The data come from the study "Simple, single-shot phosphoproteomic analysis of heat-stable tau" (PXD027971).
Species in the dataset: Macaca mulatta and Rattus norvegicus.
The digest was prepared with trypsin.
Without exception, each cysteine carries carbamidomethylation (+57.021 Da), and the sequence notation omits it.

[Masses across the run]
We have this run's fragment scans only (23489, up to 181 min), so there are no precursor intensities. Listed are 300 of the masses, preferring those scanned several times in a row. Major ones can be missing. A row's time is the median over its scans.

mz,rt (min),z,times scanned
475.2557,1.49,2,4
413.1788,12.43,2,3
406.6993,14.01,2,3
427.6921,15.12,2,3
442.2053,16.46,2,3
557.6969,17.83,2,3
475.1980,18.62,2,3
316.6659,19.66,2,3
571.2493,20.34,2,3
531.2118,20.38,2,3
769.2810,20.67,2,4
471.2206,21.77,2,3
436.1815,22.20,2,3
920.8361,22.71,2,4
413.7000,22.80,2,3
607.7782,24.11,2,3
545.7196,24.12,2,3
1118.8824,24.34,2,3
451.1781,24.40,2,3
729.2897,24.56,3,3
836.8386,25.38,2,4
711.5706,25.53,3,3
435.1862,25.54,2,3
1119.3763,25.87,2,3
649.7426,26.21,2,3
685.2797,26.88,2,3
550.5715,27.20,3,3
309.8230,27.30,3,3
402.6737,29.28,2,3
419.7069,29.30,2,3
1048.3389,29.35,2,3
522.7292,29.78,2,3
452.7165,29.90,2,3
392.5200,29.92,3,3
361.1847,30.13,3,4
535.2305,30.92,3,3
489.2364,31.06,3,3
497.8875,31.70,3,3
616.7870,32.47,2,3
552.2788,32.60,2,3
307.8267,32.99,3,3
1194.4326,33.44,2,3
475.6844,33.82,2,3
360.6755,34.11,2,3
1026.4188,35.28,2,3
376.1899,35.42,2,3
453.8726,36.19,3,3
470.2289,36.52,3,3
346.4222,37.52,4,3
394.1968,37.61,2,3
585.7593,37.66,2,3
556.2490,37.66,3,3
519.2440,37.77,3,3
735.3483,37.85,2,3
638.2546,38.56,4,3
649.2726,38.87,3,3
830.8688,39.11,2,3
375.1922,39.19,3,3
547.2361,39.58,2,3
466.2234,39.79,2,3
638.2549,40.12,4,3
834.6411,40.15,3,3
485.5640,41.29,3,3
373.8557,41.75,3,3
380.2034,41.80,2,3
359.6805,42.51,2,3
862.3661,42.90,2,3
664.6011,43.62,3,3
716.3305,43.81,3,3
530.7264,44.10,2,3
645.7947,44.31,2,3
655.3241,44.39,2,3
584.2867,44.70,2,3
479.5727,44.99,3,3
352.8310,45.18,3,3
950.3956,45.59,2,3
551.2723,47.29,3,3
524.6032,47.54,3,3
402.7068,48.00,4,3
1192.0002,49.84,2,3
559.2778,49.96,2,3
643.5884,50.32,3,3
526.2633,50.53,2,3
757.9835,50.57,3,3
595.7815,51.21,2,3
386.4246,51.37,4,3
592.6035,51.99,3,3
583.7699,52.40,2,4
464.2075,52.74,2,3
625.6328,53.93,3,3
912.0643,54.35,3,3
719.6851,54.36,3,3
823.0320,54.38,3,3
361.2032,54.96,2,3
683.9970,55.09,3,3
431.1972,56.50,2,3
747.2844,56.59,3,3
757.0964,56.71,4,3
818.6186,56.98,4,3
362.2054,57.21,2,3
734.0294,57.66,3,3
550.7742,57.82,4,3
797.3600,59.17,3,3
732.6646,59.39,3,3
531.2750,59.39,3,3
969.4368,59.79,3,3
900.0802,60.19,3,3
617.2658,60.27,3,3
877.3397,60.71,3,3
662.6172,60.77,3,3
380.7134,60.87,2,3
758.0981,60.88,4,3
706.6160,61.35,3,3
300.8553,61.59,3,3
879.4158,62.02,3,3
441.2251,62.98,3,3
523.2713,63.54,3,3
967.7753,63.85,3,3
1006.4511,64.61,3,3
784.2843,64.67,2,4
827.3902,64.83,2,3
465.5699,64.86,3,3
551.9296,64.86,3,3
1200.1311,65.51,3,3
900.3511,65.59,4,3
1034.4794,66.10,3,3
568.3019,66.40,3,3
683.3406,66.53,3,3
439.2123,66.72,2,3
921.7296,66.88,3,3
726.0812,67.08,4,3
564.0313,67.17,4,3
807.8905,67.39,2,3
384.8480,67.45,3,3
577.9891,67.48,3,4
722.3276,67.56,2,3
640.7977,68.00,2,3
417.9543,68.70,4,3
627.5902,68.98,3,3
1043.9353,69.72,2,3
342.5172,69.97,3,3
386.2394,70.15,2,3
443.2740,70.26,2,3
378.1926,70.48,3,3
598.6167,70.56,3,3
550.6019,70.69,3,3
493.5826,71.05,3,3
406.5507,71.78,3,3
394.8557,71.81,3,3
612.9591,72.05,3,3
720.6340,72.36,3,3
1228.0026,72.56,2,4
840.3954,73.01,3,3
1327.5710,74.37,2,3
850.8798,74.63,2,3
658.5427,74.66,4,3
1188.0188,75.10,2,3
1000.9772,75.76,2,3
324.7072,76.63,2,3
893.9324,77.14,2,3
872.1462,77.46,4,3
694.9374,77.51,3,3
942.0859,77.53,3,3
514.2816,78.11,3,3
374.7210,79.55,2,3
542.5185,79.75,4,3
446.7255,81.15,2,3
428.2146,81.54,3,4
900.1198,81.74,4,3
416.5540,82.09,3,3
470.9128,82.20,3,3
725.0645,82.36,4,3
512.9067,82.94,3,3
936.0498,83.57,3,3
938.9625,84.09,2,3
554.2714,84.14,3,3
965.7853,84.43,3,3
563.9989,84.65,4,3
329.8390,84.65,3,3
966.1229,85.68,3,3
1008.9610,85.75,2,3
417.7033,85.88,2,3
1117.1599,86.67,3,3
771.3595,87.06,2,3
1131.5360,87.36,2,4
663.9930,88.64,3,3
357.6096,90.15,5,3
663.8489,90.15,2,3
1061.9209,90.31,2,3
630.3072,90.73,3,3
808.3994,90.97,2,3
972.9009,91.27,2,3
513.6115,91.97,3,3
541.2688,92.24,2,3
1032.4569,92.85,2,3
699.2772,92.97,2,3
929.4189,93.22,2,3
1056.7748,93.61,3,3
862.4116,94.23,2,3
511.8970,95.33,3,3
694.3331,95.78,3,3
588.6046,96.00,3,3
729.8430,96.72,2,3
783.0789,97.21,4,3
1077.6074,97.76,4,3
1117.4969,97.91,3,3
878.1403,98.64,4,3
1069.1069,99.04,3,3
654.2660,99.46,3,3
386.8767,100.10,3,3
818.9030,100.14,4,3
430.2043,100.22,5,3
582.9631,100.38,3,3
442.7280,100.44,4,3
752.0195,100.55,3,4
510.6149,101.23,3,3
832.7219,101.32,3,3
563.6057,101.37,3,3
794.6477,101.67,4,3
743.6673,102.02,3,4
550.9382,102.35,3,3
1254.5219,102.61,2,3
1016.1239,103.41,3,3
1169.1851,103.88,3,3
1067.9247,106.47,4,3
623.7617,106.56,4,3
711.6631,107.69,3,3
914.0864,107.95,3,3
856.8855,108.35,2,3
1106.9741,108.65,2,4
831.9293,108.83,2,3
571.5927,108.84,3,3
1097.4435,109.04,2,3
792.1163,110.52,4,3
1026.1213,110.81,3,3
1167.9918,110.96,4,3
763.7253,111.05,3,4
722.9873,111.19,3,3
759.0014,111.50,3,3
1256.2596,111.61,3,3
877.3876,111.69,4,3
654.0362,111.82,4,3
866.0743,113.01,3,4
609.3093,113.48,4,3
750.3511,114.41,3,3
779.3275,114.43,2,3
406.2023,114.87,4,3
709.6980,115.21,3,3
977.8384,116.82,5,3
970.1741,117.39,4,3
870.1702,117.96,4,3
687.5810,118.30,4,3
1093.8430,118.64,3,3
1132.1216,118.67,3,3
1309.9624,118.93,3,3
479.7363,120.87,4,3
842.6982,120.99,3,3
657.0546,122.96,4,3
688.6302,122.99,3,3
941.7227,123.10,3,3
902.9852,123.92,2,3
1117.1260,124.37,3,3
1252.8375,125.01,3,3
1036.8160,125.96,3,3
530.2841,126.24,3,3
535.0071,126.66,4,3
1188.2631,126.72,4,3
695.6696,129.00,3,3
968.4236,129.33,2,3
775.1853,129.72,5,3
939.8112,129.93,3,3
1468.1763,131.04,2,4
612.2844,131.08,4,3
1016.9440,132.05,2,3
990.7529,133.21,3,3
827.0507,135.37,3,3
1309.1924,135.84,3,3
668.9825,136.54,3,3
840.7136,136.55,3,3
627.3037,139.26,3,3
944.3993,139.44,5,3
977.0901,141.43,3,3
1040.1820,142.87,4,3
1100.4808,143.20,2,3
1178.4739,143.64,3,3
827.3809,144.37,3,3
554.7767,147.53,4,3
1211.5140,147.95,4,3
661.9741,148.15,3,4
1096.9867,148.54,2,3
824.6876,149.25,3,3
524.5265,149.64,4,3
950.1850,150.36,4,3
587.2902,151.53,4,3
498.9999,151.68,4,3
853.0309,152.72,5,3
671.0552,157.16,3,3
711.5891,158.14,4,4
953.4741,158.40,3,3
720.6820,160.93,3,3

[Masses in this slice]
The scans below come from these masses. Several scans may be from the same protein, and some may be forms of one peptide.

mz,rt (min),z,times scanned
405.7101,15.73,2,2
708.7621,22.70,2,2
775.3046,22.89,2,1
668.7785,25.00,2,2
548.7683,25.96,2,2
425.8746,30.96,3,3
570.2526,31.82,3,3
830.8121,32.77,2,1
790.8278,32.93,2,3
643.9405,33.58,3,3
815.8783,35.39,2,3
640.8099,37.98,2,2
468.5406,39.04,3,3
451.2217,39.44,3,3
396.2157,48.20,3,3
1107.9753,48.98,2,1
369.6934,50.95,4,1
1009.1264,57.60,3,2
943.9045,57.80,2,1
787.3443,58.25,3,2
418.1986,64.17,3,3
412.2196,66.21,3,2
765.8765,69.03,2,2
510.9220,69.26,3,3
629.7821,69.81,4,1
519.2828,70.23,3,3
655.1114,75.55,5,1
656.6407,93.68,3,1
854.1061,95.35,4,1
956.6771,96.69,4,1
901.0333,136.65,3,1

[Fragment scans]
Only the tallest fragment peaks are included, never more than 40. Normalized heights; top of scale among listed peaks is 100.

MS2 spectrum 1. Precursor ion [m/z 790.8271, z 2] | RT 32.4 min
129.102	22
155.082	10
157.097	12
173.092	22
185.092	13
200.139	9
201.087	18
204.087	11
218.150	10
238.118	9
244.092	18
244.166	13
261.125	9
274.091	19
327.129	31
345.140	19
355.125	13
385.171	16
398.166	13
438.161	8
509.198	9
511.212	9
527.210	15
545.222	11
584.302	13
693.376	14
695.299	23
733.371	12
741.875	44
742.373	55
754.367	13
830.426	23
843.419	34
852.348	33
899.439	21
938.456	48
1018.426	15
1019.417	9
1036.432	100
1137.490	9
Labelled peaks: 1036.432: y9, 938.456: y9-H3PO4, 852.348: y7, 129.102: y1-H2O, 173.092: a2, 345.140: internal DGAT, 244.092: internal DGA, 201.087: b2, 1018.426: y9-H2O, 527.210: b6-H2O, 244.166: y2, 754.367: y7-H3PO4, 355.125: b4-H2O, 545.222: b6, 1019.417: y9-NH3, 1137.490: y10
ID: AEDGATPSPSNET[Phospho]PK 0.80; else AEDGATPSPS[Phospho]NETPK 0.10

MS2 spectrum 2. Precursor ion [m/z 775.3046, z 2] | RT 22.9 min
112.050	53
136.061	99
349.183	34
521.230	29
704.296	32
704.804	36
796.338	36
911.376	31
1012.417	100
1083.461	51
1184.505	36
Labelled peaks: 1012.417: y10, 1083.461: y11, 796.338: y8, 1184.505: y12, 349.183: y3, 911.376: y9, 521.230: y5
ID: TS[Phospho]PTATDSTSGDSSR 0.85; else T[Phospho]SPTATDSTSGDSSR 0.10

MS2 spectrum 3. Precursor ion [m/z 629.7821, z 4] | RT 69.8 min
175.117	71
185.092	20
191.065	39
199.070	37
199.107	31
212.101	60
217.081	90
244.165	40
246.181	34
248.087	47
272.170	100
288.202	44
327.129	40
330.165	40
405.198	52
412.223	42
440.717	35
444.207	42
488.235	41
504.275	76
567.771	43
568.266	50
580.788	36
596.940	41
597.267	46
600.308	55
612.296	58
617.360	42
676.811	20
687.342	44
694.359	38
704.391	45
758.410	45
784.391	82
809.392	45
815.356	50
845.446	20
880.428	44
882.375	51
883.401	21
Labelled peaks: 272.170: y2, 784.391: y8-H3PO4, 175.117: y1, 212.101: internal PN, 612.296: b12++, 600.308: y6-H3PO4, 405.198: b7++, 882.375: y8, 568.266: b11-NH3++, 809.392: b7, 687.342: y7-H3PO4, 880.428: b8, 567.771: b11-H2O++, 444.207: internal PSTSA, 412.223: y4-H3PO4, 694.359: b6, 440.717: b8++, 676.811: b13++, 185.092: internal PS
ID: REHASIDAQSGAEAPNPSTSAS[Phospho]PR 0.85

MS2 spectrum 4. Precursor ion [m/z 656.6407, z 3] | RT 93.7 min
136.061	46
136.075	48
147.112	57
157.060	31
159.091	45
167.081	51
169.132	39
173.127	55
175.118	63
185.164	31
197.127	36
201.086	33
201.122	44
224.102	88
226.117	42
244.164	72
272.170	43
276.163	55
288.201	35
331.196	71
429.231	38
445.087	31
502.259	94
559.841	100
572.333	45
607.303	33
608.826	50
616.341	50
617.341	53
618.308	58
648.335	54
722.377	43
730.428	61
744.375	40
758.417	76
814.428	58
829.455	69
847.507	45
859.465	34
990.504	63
Labelled peaks: 758.417: y6, 244.164: y2, 331.196: y3, 829.455: y7, 147.112: y1, 159.091: W immonium, 572.333: y5, 157.060: b2-H3PO4
ID: SS[Phospho]PETGKTGDVAWQISPK 0.60; else S[Phospho]SPETGKTGDVAWQISPK 0.20

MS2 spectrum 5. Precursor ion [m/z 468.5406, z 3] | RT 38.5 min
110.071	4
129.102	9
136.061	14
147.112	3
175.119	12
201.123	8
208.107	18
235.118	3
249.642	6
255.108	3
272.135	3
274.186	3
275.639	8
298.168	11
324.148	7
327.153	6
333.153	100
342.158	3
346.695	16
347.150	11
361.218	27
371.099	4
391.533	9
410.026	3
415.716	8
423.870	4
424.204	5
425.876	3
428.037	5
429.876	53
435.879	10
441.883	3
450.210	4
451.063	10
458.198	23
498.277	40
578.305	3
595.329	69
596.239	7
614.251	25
Labelled peaks: 595.329: y5, 498.277: y4, 361.218: y3, 614.251: b6-H3PO4, 458.198: b4, 346.695: y6++, 175.119: y1, 298.168: y5++, 435.879: parent-H3PO4+++, 249.642: y4++, 110.071: H immonium, 578.305: y5-NH3, 235.118: internal PH, 255.108: b2-NH3, 274.186: y2, 272.135: b2
ID: DRGESS[Phospho]PPHSVR 0.60; else DRGES[Phospho]SPPHSVR 0.35

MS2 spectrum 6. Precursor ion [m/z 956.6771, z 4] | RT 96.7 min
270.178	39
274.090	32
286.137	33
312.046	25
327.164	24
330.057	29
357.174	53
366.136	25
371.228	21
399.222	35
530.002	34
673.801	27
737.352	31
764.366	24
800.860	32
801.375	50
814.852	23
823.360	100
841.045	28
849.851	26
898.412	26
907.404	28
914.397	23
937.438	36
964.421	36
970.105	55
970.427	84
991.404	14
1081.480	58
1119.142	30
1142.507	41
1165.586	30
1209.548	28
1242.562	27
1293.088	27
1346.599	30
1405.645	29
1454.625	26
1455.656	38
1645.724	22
Labelled peaks: 823.360: y14++, 1081.480: y9, 970.105: y26+++, 357.174: internal GVEA, 1142.507: y31+++, 270.178: b3, 399.222: b4, 286.137: internal GVE, 737.352: y6, 1346.599: y11, 1405.645: y26-H3PO4++, 1209.548: y10, 673.801: y11++, 1293.088: y24-H3PO4++, 1242.562: b12, 1454.625: y26++, 898.412: b9-H2O, 327.164: internal TPQ, 814.852: y14-NH3++, 1645.724: y14, 371.228: a4
ID: IGVEASEETPQTSLSSARPGT[Phospho]PSDHQSQEASQFER 0.35; else IGVEASEETPQTSLSS[Phospho]ARPGTPSDHQSQEASQFER 0.30; else IGVEASEETPQTSLS[Phospho]SARPGTPSDHQSQEASQFER 0.25

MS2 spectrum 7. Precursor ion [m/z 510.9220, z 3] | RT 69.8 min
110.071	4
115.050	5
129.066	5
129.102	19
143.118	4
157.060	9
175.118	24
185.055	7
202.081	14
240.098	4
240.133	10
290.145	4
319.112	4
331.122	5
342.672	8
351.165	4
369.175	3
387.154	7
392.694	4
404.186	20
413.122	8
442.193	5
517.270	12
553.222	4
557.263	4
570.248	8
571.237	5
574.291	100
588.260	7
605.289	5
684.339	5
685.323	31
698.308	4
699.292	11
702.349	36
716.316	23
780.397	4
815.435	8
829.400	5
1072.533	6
Labelled peaks: 574.291: y5, 702.349: y6, 685.323: y6-NH3, 175.118: y1, 716.316: b6, 404.186: y3, 202.081: b2, 517.270: y4, 699.292: b6-NH3, 570.248: b5-H2O, 342.672: y6-H2O++, 815.435: y7, 588.260: b5, 185.055: b2-NH3, 1072.533: y9, 331.122: b3, 684.339: y6-H2O, 571.237: b5-NH3, 829.400: b7, 442.193: b4-NH3, 290.145: y2, 557.263: y5-NH3, 698.308: b6-H2O
ID: SNEKEQLQGLNDR 0.99

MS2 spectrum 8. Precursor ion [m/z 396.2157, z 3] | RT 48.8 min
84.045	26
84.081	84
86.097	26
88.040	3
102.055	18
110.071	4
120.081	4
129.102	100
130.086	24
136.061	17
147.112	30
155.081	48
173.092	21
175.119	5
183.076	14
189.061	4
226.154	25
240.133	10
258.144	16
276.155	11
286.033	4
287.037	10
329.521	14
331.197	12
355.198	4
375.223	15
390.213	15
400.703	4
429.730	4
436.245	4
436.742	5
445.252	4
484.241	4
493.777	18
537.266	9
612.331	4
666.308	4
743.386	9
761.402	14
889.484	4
Labelled peaks: 129.102: y1-H2O, 84.081: K-NH3 immonium, 147.112: y1, 84.045: E-H2O immonium, 130.086: y1-NH3, 173.092: a2, 102.055: a1, 493.777: y8++, 258.144: y2-H2O, 375.223: y3, 390.213: parent-H2O+++, 329.521: y8+++, 761.402: y6, 183.076: b2-H2O, 276.155: y2, 743.386: y6-H2O, 537.266: b5-H2O, 436.742: y7-NH3++, 445.252: y7++, 612.331: internal PKEEK, 666.308: b6-H2O, 355.198: internal PKE, 484.241: internal PKEE, 436.245: y7-H2O++
ID: EAPKEEKVEK 0.99

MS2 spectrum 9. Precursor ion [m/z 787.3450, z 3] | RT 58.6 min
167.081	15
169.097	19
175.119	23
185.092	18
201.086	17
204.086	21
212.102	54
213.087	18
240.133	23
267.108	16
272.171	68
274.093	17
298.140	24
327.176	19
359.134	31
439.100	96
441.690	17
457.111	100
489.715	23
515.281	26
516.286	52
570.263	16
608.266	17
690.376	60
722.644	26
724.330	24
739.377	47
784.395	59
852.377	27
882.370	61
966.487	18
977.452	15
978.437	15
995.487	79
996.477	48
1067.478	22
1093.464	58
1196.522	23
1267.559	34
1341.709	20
Against scan 3, the neutral mass is about 156.09 Da lighter. The peaks in common include that scan's y1, y2 and y8. Shifted by that mass: that scan's b8 to 724.330 (b7 here).
Labelled peaks: 995.487: y10-H3PO4, 272.171: y2, 882.370: y8, 784.395: y8-H3PO4, 1093.464: y10, 212.102: internal PN, 1267.559: b13, 852.377: b8, 298.140: internal EAP, 724.330: b7, 1196.522: b12, 175.119: y1, 489.715: b10-H2O++, 1067.478: b11, 204.086: b4-H2O++, 169.097: internal AP, 185.092: internal PS, 201.086: internal AE, 441.690: y8++, 267.108: b2, 978.437: b10-H2O, 167.081: internal PS-H2O
ID: EHASIDAQSGAEAPNPSTSAS[Phospho]PR 0.60; else EHASIDAQSGAEAPNPSTS[Phospho]ASPR 0.15; else EHASIDAQSGAEAPNPST[Phospho]SASPR 0.10; else EHASIDAQSGAEAPNPS[Phospho]TSASPR 0.05

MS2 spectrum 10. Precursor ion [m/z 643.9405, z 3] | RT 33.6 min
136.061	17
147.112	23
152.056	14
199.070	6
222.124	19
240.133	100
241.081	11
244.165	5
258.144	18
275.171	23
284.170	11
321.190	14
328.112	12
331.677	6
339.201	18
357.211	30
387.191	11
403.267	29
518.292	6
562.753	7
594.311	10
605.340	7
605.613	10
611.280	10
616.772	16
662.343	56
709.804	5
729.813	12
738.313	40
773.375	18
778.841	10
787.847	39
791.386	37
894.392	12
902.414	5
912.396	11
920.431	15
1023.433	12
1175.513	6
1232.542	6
Labelled peaks: 240.133: b2-H2O, 662.343: y7, 738.313: y16-H3PO4++, 787.847: y17-H3PO4++, 791.386: y8, 357.211: b3, 403.267: y4, 147.112: y1, 275.171: y3, 773.375: y8-H2O, 258.144: b2, 339.201: b3-H2O, 616.772: y13-H3PO4++, 920.431: y9, 387.191: y8-H2O++, 912.396: b10-H3PO4, 611.280: parent-H3PO4+++, 331.677: y7++, 1175.513: y12-H3PO4, 518.292: y5, 1232.542: y13-H3PO4, 709.804: y15-H3PO4++, 902.414: y9-H2O
ID: EKVGGEGGS[Phospho]EEEGSDKGAK 0.99

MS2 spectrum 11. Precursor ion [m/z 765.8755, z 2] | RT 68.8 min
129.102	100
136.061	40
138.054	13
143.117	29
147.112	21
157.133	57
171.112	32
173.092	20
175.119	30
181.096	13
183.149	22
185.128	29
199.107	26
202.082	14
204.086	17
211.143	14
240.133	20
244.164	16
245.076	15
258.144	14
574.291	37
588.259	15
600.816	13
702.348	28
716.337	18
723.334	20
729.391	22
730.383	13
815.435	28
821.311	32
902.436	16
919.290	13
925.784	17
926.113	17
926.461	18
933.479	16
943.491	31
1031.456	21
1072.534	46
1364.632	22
Same neutral mass as scan 7, in a different charge state. Shared peaks include scan 7's b2, b5, y1, y5, y6, y7 and y9.
Labelled peaks: 1072.534: y9, 574.291: y5, 943.491: y8, 175.119: y1, 815.435: y7, 702.348: y6, 926.461: y8-NH3, 588.259: b5, 202.082: b2, 600.816: y10++
ID: SNEKEQLQGLNDR 0.99

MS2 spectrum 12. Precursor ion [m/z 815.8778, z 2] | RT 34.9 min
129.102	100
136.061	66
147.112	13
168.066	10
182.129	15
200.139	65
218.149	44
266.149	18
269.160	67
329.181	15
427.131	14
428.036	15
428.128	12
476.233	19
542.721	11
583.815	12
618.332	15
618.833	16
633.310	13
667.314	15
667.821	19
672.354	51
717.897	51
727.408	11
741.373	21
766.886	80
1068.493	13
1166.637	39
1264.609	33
Labelled peaks: 129.102: y1-H2O, 766.886: parent-H3PO4++, 269.160: b3-H3PO4, 200.139: b2, 672.354: y6, 218.149: y2, 1166.637: y11-H3PO4, 1264.609: y11, 741.373: y7-H3PO4, 667.821: y12-H3PO4++ isotope, 476.233: y4, 667.314: y12-H3PO4++, 182.129: b2-H2O, 329.181: y3-H2O, 1068.493: y9, 147.112: y1
ID: AKS[Phospho]PVTKS[Phospho]PVEEAK 0.98

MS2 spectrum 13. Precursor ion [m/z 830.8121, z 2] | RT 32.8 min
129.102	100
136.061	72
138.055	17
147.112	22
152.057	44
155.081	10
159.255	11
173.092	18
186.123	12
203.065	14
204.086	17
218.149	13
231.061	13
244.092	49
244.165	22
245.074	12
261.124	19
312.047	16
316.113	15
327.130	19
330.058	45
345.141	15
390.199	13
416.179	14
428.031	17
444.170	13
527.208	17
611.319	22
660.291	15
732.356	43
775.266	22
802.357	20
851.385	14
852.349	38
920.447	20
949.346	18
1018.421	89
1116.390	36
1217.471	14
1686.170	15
Labelled peaks: 129.102: y1-H2O, 1018.421: y9-H3PO4, 244.092: internal DGA, 852.349: y7, 1116.390: y9, 147.112: y1, 244.165: y2, 173.092: a2, 527.208: b6-H2O, 345.141: internal DGAT, 316.113: b3, 416.179: a5, 444.170: b5
ID: AEDGATPS[Phospho]PSNET[Phospho]PK 0.80; else AEDGATPS[Phospho]PS[Phospho]NETPK 0.05

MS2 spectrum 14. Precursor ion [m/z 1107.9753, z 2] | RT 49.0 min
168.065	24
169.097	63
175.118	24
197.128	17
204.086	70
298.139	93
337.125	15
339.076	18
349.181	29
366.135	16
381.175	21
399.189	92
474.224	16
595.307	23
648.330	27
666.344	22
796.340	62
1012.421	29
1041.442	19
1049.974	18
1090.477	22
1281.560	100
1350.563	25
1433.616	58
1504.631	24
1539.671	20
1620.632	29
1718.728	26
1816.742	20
Relative to scan 2, the neutral mass is about 665.34 Da heavier. Shared peaks include scan 2's y3, y8 and y10.
Labelled peaks: 1281.560: y13, 298.139: b3, 399.189: b4, 169.097: b2, 796.340: y8, 349.181: y3, 1620.632: y16, 1012.421: y10, 648.330: b7-H2O, 1350.563: y14-H3PO4, 175.118: y1, 595.307: b6, 666.344: b7, 381.175: b4-H2O, 1816.742: y18, 197.128: internal PV
ID: PAETPVATS[Phospho]PTATDSTSGDSSR 0.98

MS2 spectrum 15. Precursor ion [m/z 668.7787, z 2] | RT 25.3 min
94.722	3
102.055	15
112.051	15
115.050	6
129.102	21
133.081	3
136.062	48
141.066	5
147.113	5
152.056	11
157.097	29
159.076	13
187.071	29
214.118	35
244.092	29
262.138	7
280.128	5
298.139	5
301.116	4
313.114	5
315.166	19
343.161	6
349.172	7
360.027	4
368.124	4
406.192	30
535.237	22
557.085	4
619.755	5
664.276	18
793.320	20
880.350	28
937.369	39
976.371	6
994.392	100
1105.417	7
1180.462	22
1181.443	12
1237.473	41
Labelled peaks: 994.392: y10, 1237.473: y13, 937.369: y9, 214.118: b3, 406.192: y4, 187.071: internal GE, 244.092: internal GGE, 157.097: b2, 880.350: y8, 535.237: y5, 1180.462: y12, 129.102: a2, 793.320: y7, 315.166: a4, 664.276: y6, 102.055: E immonium, 159.076: internal GE-CO, 349.172: y3, 1105.417: y11-H2O, 262.138: y2, 343.161: b4, 115.050: internal GG, 976.371: y10-H2O, 147.113: y1, 301.116: internal GGEG
ID: VGGEGGSEEEGSDK 0.99

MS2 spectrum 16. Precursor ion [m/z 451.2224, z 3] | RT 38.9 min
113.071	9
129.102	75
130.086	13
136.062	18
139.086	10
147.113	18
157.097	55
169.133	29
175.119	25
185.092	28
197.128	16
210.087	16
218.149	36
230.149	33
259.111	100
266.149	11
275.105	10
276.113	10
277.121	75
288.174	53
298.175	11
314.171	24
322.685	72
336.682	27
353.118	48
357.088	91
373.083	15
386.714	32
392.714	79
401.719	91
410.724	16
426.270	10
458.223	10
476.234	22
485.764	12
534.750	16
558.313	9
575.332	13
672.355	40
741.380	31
Compared with scan 12, this peptide measures about 279.10 Da lighter. Recurring here: scan 12's y1, y2, y4 and y6.
Labelled peaks: 129.102: y1-H2O, 157.097: a2, 672.355: y6, 218.149: y2, 741.380: y7-H3PO4, 185.092: b2, 336.682: y6++, 476.234: y4, 147.113: y1, 534.750: y9++, 130.086: y1-NH3, 485.764: y9-H3PO4++, 298.175: internal PVT, 266.149: b3-H2O, 426.270: internal PVTK, 458.223: y4-H2O
ID: SPVTKS[Phospho]PVEEAK 0.90; else SPVT[Phospho]KSPVEEAK 0.05

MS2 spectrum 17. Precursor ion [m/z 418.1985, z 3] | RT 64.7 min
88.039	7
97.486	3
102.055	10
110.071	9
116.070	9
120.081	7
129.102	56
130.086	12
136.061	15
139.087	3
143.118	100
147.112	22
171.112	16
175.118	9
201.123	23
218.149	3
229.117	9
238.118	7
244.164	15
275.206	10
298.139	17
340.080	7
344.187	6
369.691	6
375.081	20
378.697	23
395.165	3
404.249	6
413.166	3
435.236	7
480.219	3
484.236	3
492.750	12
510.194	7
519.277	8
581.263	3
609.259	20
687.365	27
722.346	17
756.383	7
Labelled peaks: 143.118: a2, 129.102: y1-H2O, 687.365: y6, 201.123: internal LD-CO, 378.697: y7-H3PO4++, 147.112: y1, 171.112: b2, 492.750: y9-H3PO4++, 130.086: y1-NH3, 275.206: y2, 102.055: E immonium, 229.117: internal LD, 519.277: y4, 756.383: y7-H3PO4, 88.039: D immonium, 435.236: y8-H3PO4++, 344.187: y6++, 404.249: y3, 413.166: internal PADE
ID: GLDLS[Phospho]PADEKK 0.99

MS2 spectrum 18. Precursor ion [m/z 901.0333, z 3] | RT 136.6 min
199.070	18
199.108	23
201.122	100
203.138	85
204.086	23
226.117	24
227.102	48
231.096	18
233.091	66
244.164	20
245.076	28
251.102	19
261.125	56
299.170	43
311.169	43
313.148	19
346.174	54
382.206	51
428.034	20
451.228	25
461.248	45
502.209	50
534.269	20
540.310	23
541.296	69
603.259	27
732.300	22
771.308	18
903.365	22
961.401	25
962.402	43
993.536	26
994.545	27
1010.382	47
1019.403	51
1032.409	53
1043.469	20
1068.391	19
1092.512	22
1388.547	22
Labelled peaks: 203.138: y2, 1032.409: b9, 382.206: internal PVNA, 1019.403: b19-H3PO4++, 502.209: b4, 227.102: b2-NH3, 299.170: internal NAI, 311.169: internal PVN, 603.259: b5, 226.117: b2-H2O, 732.300: b6, 1388.547: b13-H3PO4, 903.365: b8, 1068.391: b19++, 771.308: b7-H2O
ID: DKEETEGNES[Phospho]SEATS[Phospho]PVNAIYSLA 0.40; else DKEETEGNESS[Phospho]EATS[Phospho]PVNAIYSLA 0.35

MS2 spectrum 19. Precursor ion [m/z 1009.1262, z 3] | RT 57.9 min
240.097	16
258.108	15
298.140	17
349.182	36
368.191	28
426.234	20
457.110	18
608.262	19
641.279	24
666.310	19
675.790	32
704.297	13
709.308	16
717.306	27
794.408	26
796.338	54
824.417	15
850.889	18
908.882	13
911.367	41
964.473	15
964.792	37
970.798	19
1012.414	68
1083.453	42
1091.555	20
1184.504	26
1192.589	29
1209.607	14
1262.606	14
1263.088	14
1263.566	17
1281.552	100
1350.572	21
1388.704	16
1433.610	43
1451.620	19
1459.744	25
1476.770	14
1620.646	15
Compared with scan 14, the neutral mass is about 810.42 Da heavier. Shared peaks include scan 14's y3, y8, y10, y13 and y16. Shifted by that mass: scan 14's b4 to 1209.607 (b11 here), b7 to 1476.770 (b14 here).
Labelled peaks: 1281.552: y13, 1012.414: y10, 796.338: y8, 1083.453: y11, 911.367: y9, 349.182: y3, 675.790: y14-H3PO4++, 1192.589: b11-NH3, 368.191: b3-H2O, 1184.504: y12, 794.408: b7-NH3, 1459.744: b14-NH3, 641.279: y13++, 1350.572: y14-H3PO4, 426.234: internal EKPA, 608.262: y6, 666.310: b6-NH3, 1451.620: y15-H3PO4, 298.140: internal PAE, 709.308: y7, 1388.704: b13-NH3, 240.097: b2-H2O, 258.108: b2, 1620.646: y16, 1209.607: b11, 1476.770: b14, 908.882: y18++
ID: QEKPAEKPAETPVATS[Phospho]PTATDSTSGDSSR 0.98

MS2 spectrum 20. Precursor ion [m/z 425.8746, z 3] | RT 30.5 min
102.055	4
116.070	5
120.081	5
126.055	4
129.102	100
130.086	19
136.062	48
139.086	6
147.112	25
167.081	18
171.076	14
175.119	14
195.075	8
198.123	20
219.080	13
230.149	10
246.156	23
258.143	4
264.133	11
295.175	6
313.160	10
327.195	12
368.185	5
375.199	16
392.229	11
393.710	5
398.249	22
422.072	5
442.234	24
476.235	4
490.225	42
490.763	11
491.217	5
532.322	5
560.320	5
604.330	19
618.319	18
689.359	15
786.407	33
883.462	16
Labelled peaks: 490.225: y4, 786.407: y7, 442.234: y8++, 246.156: y2, 198.123: b2-H3PO4, 618.319: y5, 375.199: y3, 883.462: y8, 689.359: y6, 175.119: y1, 490.763: y9++, 392.229: b4-H3PO4, 295.175: b3-H3PO4, 560.320: b6-H3PO4, 393.710: y7++, 102.055: E immonium
ID: KS[Phospho]PPPAKDEAR 0.99

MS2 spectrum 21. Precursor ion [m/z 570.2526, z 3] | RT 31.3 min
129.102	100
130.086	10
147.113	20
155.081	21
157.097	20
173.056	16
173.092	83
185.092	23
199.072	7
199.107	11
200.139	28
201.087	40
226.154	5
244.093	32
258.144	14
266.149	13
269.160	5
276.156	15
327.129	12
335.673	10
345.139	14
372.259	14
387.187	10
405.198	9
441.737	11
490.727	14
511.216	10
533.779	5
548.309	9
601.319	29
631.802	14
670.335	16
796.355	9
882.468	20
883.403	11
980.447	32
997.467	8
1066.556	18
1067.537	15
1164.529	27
Labelled peaks: 129.102: y1-H2O, 173.092: a2, 201.087: b2, 244.093: internal NE, 980.447: y8, 1164.529: y10, 185.092: internal PS, 882.468: y8-H3PO4, 157.097: internal PS-CO, 147.113: y1, 1066.556: y10-H3PO4, 173.056: internal DG, 490.727: y8++, 345.139: internal DGAT, 372.259: y3, 883.403: y7, 199.107: internal TP, 441.737: y8-H3PO4++, 130.086: y1-NH3, 796.355: y6, 533.779: y10-H3PO4++, 226.154: internal PK
ID: AEDGATPSPSNET[Phospho]PKK 0.85

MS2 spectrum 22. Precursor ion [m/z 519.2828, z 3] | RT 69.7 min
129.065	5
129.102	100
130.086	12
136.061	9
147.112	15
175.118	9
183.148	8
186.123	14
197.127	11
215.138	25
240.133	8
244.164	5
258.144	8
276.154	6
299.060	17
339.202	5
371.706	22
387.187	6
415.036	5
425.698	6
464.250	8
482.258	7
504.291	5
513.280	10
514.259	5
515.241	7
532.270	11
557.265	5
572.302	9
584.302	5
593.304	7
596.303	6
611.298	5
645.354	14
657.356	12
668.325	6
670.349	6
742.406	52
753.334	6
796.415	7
Labelled peaks: 129.102: y1-H2O, 742.406: y6, 215.138: a2, 371.706: y6++, 147.112: y1, 645.354: y5, 186.123: internal GK, 657.356: y11++, 130.086: y1-NH3, 532.270: y4, 513.280: parent-H2O+++, 258.144: y2-H2O, 515.241: y4-NH3, 482.258: b4-H2O, 593.304: y10++, 796.415: b7-H2O, 387.187: y3-NH3, 276.154: y2, 596.303: internal PLQQE, 668.325: b6-H2O, 611.298: b5-H2O, 339.202: internal PLQ, 514.259: y4-H2O, 584.302: y10-H2O++
ID: EIKEEGKPLQQEK 0.99

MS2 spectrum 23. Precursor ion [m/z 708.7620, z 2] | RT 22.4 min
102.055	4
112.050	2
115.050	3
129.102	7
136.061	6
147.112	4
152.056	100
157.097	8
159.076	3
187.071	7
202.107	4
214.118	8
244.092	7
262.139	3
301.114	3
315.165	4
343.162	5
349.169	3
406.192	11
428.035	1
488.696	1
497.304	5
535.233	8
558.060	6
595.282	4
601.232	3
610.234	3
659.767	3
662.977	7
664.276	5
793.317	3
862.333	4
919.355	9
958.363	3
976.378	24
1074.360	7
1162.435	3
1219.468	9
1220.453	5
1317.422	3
Relative to scan 15, the neutral mass is about 79.97 Da heavier. Shared peaks include scan 15's b4, y1, y2, y3, y4, y5, y6 and y7. Moved by the same mass: scan 15's y10 to 1074.360.
Labelled peaks: 976.378: y10-H3PO4, 406.192: y4, 1219.468: y13-H3PO4, 919.355: y9-H3PO4, 214.118: b3, 535.233: y5, 157.097: b2, 129.102: a2, 244.092: internal GGE, 187.071: internal GE, 1074.360: y10, 343.162: b4, 664.276: y6, 315.165: a4, 102.055: E immonium, 147.112: y1, 862.333: y8-H3PO4, 115.050: internal GG, 1162.435: y12-H3PO4, 159.076: internal GE-CO, 262.139: y2, 349.169: y3, 793.317: y7, 659.767: parent-H3PO4++, 301.114: internal GGEG, 610.234: y13-H3PO4++, 488.696: y10-H3PO4++
ID: VGGEGGS[Phospho]EEEGSDK 0.99

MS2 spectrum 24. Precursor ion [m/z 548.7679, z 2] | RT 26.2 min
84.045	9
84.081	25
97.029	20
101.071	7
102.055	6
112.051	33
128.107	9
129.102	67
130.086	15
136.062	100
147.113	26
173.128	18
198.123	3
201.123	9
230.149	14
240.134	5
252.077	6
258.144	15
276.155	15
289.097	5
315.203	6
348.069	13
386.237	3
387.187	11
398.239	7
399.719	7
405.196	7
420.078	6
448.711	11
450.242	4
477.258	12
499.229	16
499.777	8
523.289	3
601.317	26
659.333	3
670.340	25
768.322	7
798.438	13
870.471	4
Labelled peaks: 129.102: y1-H2O, 601.317: y5, 147.113: y1, 84.081: K-NH3 immonium, 670.340: y6-H3PO4, 173.128: a2, 499.229: y8++, 258.144: y2-H2O, 130.086: y1-NH3, 276.155: y2, 798.438: y7-H3PO4, 387.187: y3-H2O, 448.711: y7++, 84.045: E-H2O immonium, 201.123: b2, 499.777: parent-H3PO4++, 405.196: y3, 768.322: y6, 398.239: b4-H3PO4, 399.719: y7-H3PO4++, 102.055: E immonium, 450.242: y8-H3PO4++
ID: VTKS[Phospho]PVEEK 0.99

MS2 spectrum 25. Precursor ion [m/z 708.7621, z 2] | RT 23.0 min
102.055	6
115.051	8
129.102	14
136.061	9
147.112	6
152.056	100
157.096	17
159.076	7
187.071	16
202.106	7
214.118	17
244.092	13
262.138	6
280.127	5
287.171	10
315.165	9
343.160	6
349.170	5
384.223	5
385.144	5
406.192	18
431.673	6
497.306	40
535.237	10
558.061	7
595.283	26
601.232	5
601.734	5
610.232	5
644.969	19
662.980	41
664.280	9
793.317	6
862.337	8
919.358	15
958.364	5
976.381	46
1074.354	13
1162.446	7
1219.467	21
Same precursor as scan 23. Shared peaks include that scan's y1, y2, y3, y4, y5, y6, y7 and y10.
Labelled peaks: 976.381: y10-H3PO4, 1219.467: y13-H3PO4, 406.192: y4, 157.096: b2, 214.118: b3, 187.071: internal GE, 919.358: y9-H3PO4, 129.102: a2, 244.092: internal GGE, 1074.354: y10, 535.237: y5, 315.165: a4, 664.280: y6, 862.337: y8-H3PO4, 115.051: internal GG, 1162.446: y12-H3PO4, 159.076: internal GE-CO, 343.160: b4, 147.112: y1, 102.055: E immonium, 262.138: y2, 793.317: y7, 431.673: y8-H3PO4++, 610.232: y13-H3PO4++, 349.170: y3
ID: VGGEGGS[Phospho]EEEGSDK 0.99

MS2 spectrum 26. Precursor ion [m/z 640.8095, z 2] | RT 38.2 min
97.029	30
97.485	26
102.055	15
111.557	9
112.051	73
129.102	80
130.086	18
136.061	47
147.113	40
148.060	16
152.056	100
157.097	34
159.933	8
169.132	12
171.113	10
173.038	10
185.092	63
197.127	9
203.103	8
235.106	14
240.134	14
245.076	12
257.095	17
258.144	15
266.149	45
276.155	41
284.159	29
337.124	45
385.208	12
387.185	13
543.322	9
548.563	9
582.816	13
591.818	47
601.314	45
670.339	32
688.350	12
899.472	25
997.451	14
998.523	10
Relative to scan 24, the neutral mass is about 184.08 Da heavier. Recurring here: that scan's y1, y2 and y5. Moved by the same mass: that scan's b2 to 385.208 (b4 here).
Labelled peaks: 129.102: y1-H2O, 185.092: b2, 591.818: parent-H3PO4++, 601.314: y5, 266.149: b3-H2O, 276.155: y2, 147.113: y1, 157.097: a2, 670.339: y6-H3PO4, 284.159: b3, 899.472: y8-H3PO4, 130.086: y1-NH3, 258.144: y2-H2O, 102.055: E immonium, 997.451: y8, 387.185: y3-H2O, 169.132: internal PV-CO, 385.208: b4, 197.127: internal PV
ID: SPVTKS[Phospho]PVEEK 0.80; else SPVT[Phospho]KSPVEEK 0.20

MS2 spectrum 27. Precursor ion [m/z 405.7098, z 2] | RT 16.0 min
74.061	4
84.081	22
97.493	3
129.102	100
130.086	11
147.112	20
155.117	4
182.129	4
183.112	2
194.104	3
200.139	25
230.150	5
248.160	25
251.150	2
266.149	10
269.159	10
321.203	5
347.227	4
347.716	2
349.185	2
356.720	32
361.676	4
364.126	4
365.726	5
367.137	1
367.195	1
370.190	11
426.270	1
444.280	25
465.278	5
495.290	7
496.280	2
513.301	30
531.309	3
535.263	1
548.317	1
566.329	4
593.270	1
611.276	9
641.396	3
Compared with scan 12, the neutral mass is about 820.34 Da lighter. The peaks in common include scan 12's b2 and y1. Moved by the same mass: that scan's y9 to 248.160 (y2 here), y11 to 444.280 (y4 here).
Labelled peaks: 129.102: y1-H2O, 356.720: parent-H3PO4++, 513.301: y5-H3PO4, 200.139: b2, 248.160: y2, 444.280: y4, 84.081: K-NH3 immonium, 147.112: y1, 370.190: y6++, 130.086: y1-NH3, 269.159: b3-H3PO4, 611.276: y5, 230.150: y2-H2O, 465.278: b5-H3PO4, 321.203: y6-H3PO4++, 566.329: b6-H3PO4, 74.061: T immonium, 361.676: y6-NH3++, 347.227: y3, 182.129: b2-H2O, 364.126: internal S[Phospho]PV, 641.396: y6-H3PO4, 183.112: b2-NH3, 367.137: b3, 593.270: y5-H2O, 426.270: y4-H2O
ID: AKS[Phospho]PVTK 0.98

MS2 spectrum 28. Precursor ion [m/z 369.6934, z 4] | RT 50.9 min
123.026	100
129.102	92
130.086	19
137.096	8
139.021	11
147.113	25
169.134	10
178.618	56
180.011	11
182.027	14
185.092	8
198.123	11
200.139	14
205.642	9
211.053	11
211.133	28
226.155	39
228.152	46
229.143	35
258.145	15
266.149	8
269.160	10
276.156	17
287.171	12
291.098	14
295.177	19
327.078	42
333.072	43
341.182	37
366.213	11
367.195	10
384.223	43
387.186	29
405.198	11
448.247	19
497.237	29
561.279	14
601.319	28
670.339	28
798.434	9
Labelled peaks: 129.102: y1-H2O, 384.223: b4, 387.186: y3-H2O, 497.237: y8++, 670.339: y6-H3PO4, 601.319: y5, 147.113: y1, 130.086: y1-NH3, 448.247: y8-H3PO4++, 276.156: y2, 258.145: y2-H2O, 200.139: b2, 287.171: b3, 405.198: y3, 366.213: b4-H2O, 367.195: b4-NH3, 269.160: b3-H2O, 798.434: y7-H3PO4
ID: AKSPVPKS[Phospho]PVEEK 0.99

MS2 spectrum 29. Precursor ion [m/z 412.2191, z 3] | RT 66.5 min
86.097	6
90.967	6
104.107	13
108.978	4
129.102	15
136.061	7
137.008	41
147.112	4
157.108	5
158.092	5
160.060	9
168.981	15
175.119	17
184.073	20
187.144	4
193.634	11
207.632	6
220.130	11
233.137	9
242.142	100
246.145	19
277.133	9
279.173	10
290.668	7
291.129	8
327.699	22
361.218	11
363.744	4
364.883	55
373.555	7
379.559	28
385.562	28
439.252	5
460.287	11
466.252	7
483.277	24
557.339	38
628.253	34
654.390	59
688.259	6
Labelled peaks: 242.142: b4-H3PO4++, 654.390: y6, 557.339: y5, 379.559: parent-H3PO4+++, 483.277: b4-H3PO4, 327.699: y6++, 175.119: y1, 361.218: y3, 460.287: y4, 279.173: y5++, 291.129: b4++, 290.668: b5-H3PO4++, 207.632: b3++, 157.108: b2++, 158.092: y1-NH3
ID: RRTS[Phospho]PPVSVR 0.95

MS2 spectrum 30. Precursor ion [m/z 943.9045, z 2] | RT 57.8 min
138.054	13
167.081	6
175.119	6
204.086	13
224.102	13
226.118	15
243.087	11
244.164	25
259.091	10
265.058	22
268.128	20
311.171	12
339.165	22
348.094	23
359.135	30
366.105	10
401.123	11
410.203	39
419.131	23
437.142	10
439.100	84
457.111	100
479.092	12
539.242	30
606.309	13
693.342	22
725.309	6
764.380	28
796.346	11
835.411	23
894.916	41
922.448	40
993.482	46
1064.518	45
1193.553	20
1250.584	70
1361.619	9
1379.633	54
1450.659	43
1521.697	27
Labelled peaks: 1250.584: y14, 1379.633: y15, 993.482: y11, 1064.518: y12, 1450.659: y16, 894.916: parent-H3PO4++, 922.448: y10, 410.203: b5-H3PO4, 539.242: b6-H3PO4, 764.380: y8, 1521.697: y17, 244.164: y2, 835.411: y9, 348.094: b3-H2O, 419.131: b4-H2O, 339.165: b4-H3PO4, 693.342: y7, 265.058: b2, 1193.553: y13, 268.128: b3-H3PO4, 606.309: y6, 796.346: b9-H3PO4, 366.105: b3, 437.142: b4, 1361.619: y15-H2O, 167.081: b2-H3PO4, 725.309: b8-H3PO4
ID: S[Phospho]PTAAEGEAASAASSTSSPK 0.99

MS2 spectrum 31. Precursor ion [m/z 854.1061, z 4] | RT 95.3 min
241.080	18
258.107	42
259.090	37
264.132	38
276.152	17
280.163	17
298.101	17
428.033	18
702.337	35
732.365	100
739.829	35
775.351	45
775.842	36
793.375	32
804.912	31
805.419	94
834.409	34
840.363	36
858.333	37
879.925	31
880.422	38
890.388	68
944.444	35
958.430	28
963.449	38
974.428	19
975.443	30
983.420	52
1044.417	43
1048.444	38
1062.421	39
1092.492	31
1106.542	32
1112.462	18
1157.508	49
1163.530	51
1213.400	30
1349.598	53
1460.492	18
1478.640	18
Labelled peaks: 890.388: y16++, 1349.598: y12, 983.420: y18++, 1163.530: y10, 775.351: y14++, 1044.417: b10-H2O, 258.107: internal EQ, 1062.421: b10, 963.449: y8, 858.333: b8-H2O, 259.090: internal EE, 739.829: y13++, 834.409: y7, 1092.492: y9, 974.428: y18-H2O++, 1112.462: y20++, 241.080: internal EE-H2O, 1478.640: y13, 276.152: y2
ID: EGSSEKEEGEQEEGETEAEGEAEETEAKEEK 0.90

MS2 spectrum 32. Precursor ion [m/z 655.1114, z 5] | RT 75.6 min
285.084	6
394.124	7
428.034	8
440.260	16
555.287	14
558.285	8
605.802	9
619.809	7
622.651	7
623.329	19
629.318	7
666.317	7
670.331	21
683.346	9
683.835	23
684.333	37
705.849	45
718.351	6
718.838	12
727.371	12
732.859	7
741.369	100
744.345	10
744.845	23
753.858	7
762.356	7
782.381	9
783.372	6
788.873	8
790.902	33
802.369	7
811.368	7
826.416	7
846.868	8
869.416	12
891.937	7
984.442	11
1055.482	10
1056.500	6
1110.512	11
Labelled peaks: 741.369: b16++, 705.849: b15++, 684.333: y6, 790.902: b17++, 683.835: y13++, 670.331: b14++, 440.260: y4, 555.287: y5, 869.416: y8, 718.838: y14-NH3++, 782.381: b17-NH3++, 558.285: b6, 732.859: b16-NH3++, 629.318: b7, 826.416: b18++, 666.317: y6-H2O, 718.351: y14-H2O++
ID: TAAKGEAAAERPGEAAVAS[Phospho]SPSKANGQEN[Deamidated]GHVK 0.90

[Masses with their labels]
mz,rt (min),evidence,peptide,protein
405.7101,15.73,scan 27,AKS[Phospho]PVTK,NEFM
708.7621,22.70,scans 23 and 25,VGGEGGS[Phospho]EEEGSDK,NEFM
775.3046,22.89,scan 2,TS[Phospho]PTATDSTSGDSSR (site uncertain),RAD23B
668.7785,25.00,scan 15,VGGEGGSEEEGSDK,NEFM
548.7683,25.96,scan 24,VTKS[Phospho]PVEEK,NEFM
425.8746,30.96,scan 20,KS[Phospho]PPPAKDEAR,SIRT2
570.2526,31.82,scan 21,AEDGATPSPSNET[Phospho]PKK,MARCKS
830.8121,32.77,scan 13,AEDGATPS[Phospho]PSNET[Phospho]PK (site uncertain),MARCKS
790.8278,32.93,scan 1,AEDGATPSPSNET[Phospho]PK (site uncertain),MARCKS
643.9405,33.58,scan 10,EKVGGEGGS[Phospho]EEEGSDKGAK,NEFM
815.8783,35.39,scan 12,AKS[Phospho]PVTKS[Phospho]PVEEAK,NEFM
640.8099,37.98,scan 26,SPVTKS[Phospho]PVEEK (site uncertain),NEFM
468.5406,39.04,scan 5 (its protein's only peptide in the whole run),DRGESS[Phospho]PPHSVR (site uncertain),Paternally-expressed gene 3 protein (G7NNX9) (rests on one peptide)
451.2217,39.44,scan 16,SPVTKS[Phospho]PVEEAK (site uncertain),NEFM
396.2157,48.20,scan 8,EAPKEEKVEK,NEFM
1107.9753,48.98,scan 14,PAETPVATS[Phospho]PTATDSTSGDSSR,RAD23B
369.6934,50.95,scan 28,AKSPVPKS[Phospho]PVEEK,NEFM
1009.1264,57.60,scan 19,QEKPAEKPAETPVATS[Phospho]PTATDSTSGDSSR,RAD23B
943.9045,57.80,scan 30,S[Phospho]PTAAEGEAASAASSTSSPK,MARCKS
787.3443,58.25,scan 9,EHASIDAQSGAEAPNPSTSAS[Phospho]PR (site uncertain),SIRT2
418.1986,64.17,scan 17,GLDLS[Phospho]PADEKK,NEFM
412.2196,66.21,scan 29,RRTS[Phospho]PPVSVR,Syntaphilin (G7N2Q8)
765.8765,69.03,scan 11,SNEKEQLQGLNDR,NEFM
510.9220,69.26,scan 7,SNEKEQLQGLNDR,NEFM
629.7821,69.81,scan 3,REHASIDAQSGAEAPNPSTSAS[Phospho]PR,SIRT2
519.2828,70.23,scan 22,EIKEEGKPLQQEK,NEFM
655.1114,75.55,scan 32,TAAKGEAAAERPGEAAVAS[Phospho]SPSKANGQEN[Deamidated]GHVK,MARCKS
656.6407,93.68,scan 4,SS[Phospho]PETGKTGDVAWQISPK (uncertain),"PRUNE2, if the peptide is right"
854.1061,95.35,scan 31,EGSSEKEEGEQEEGETEAEGEAEETEAKEEK,NEFM
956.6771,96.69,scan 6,IGVEASEETPQTSLSSARPGT[Phospho]PSDHQSQEASQFER (site uncertain),GYF domain-containing protein (G7N971)
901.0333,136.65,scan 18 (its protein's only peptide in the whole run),DKEETEGNES[Phospho]SEATS[Phospho]PVNAIYSLA (only a guess),"NFASC, if the peptide is right (rests on one peptide)"

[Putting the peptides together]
- Scans 1, 13, 21, 30 and 32: 4 peptides of Myristoylated alanine-rich C-kinase substrate (MARCKS, A0A1D5Q102). These scans cover residues 8-40 and 117-152 of its 331 residues.
- Scans 2, 14 and 19: 3 peptides of UV excision repair protein RAD23 (RAD23B, H9YX93). These scans cover residues 145-173 of its 409 residues.
- Scans 3, 9 and 20: 3 peptides of NAD-dependent protein deacetylase (SIRT2, H9YXU3). These scans cover residues 347-381 of its 389 residues.
- Scans 7, 8, 10, 11, 12, 15, 16, 17, 22, 23, 24, 25, 26, 27, 28 and 31: 13 peptides of Neurofilament medium polypeptide (NEFM, F6XT64). These scans cover residues 99-111, 559-589, 616-641, 681-694, 714-723, 763-775, 778-796 and 836-846 of its 919 residues.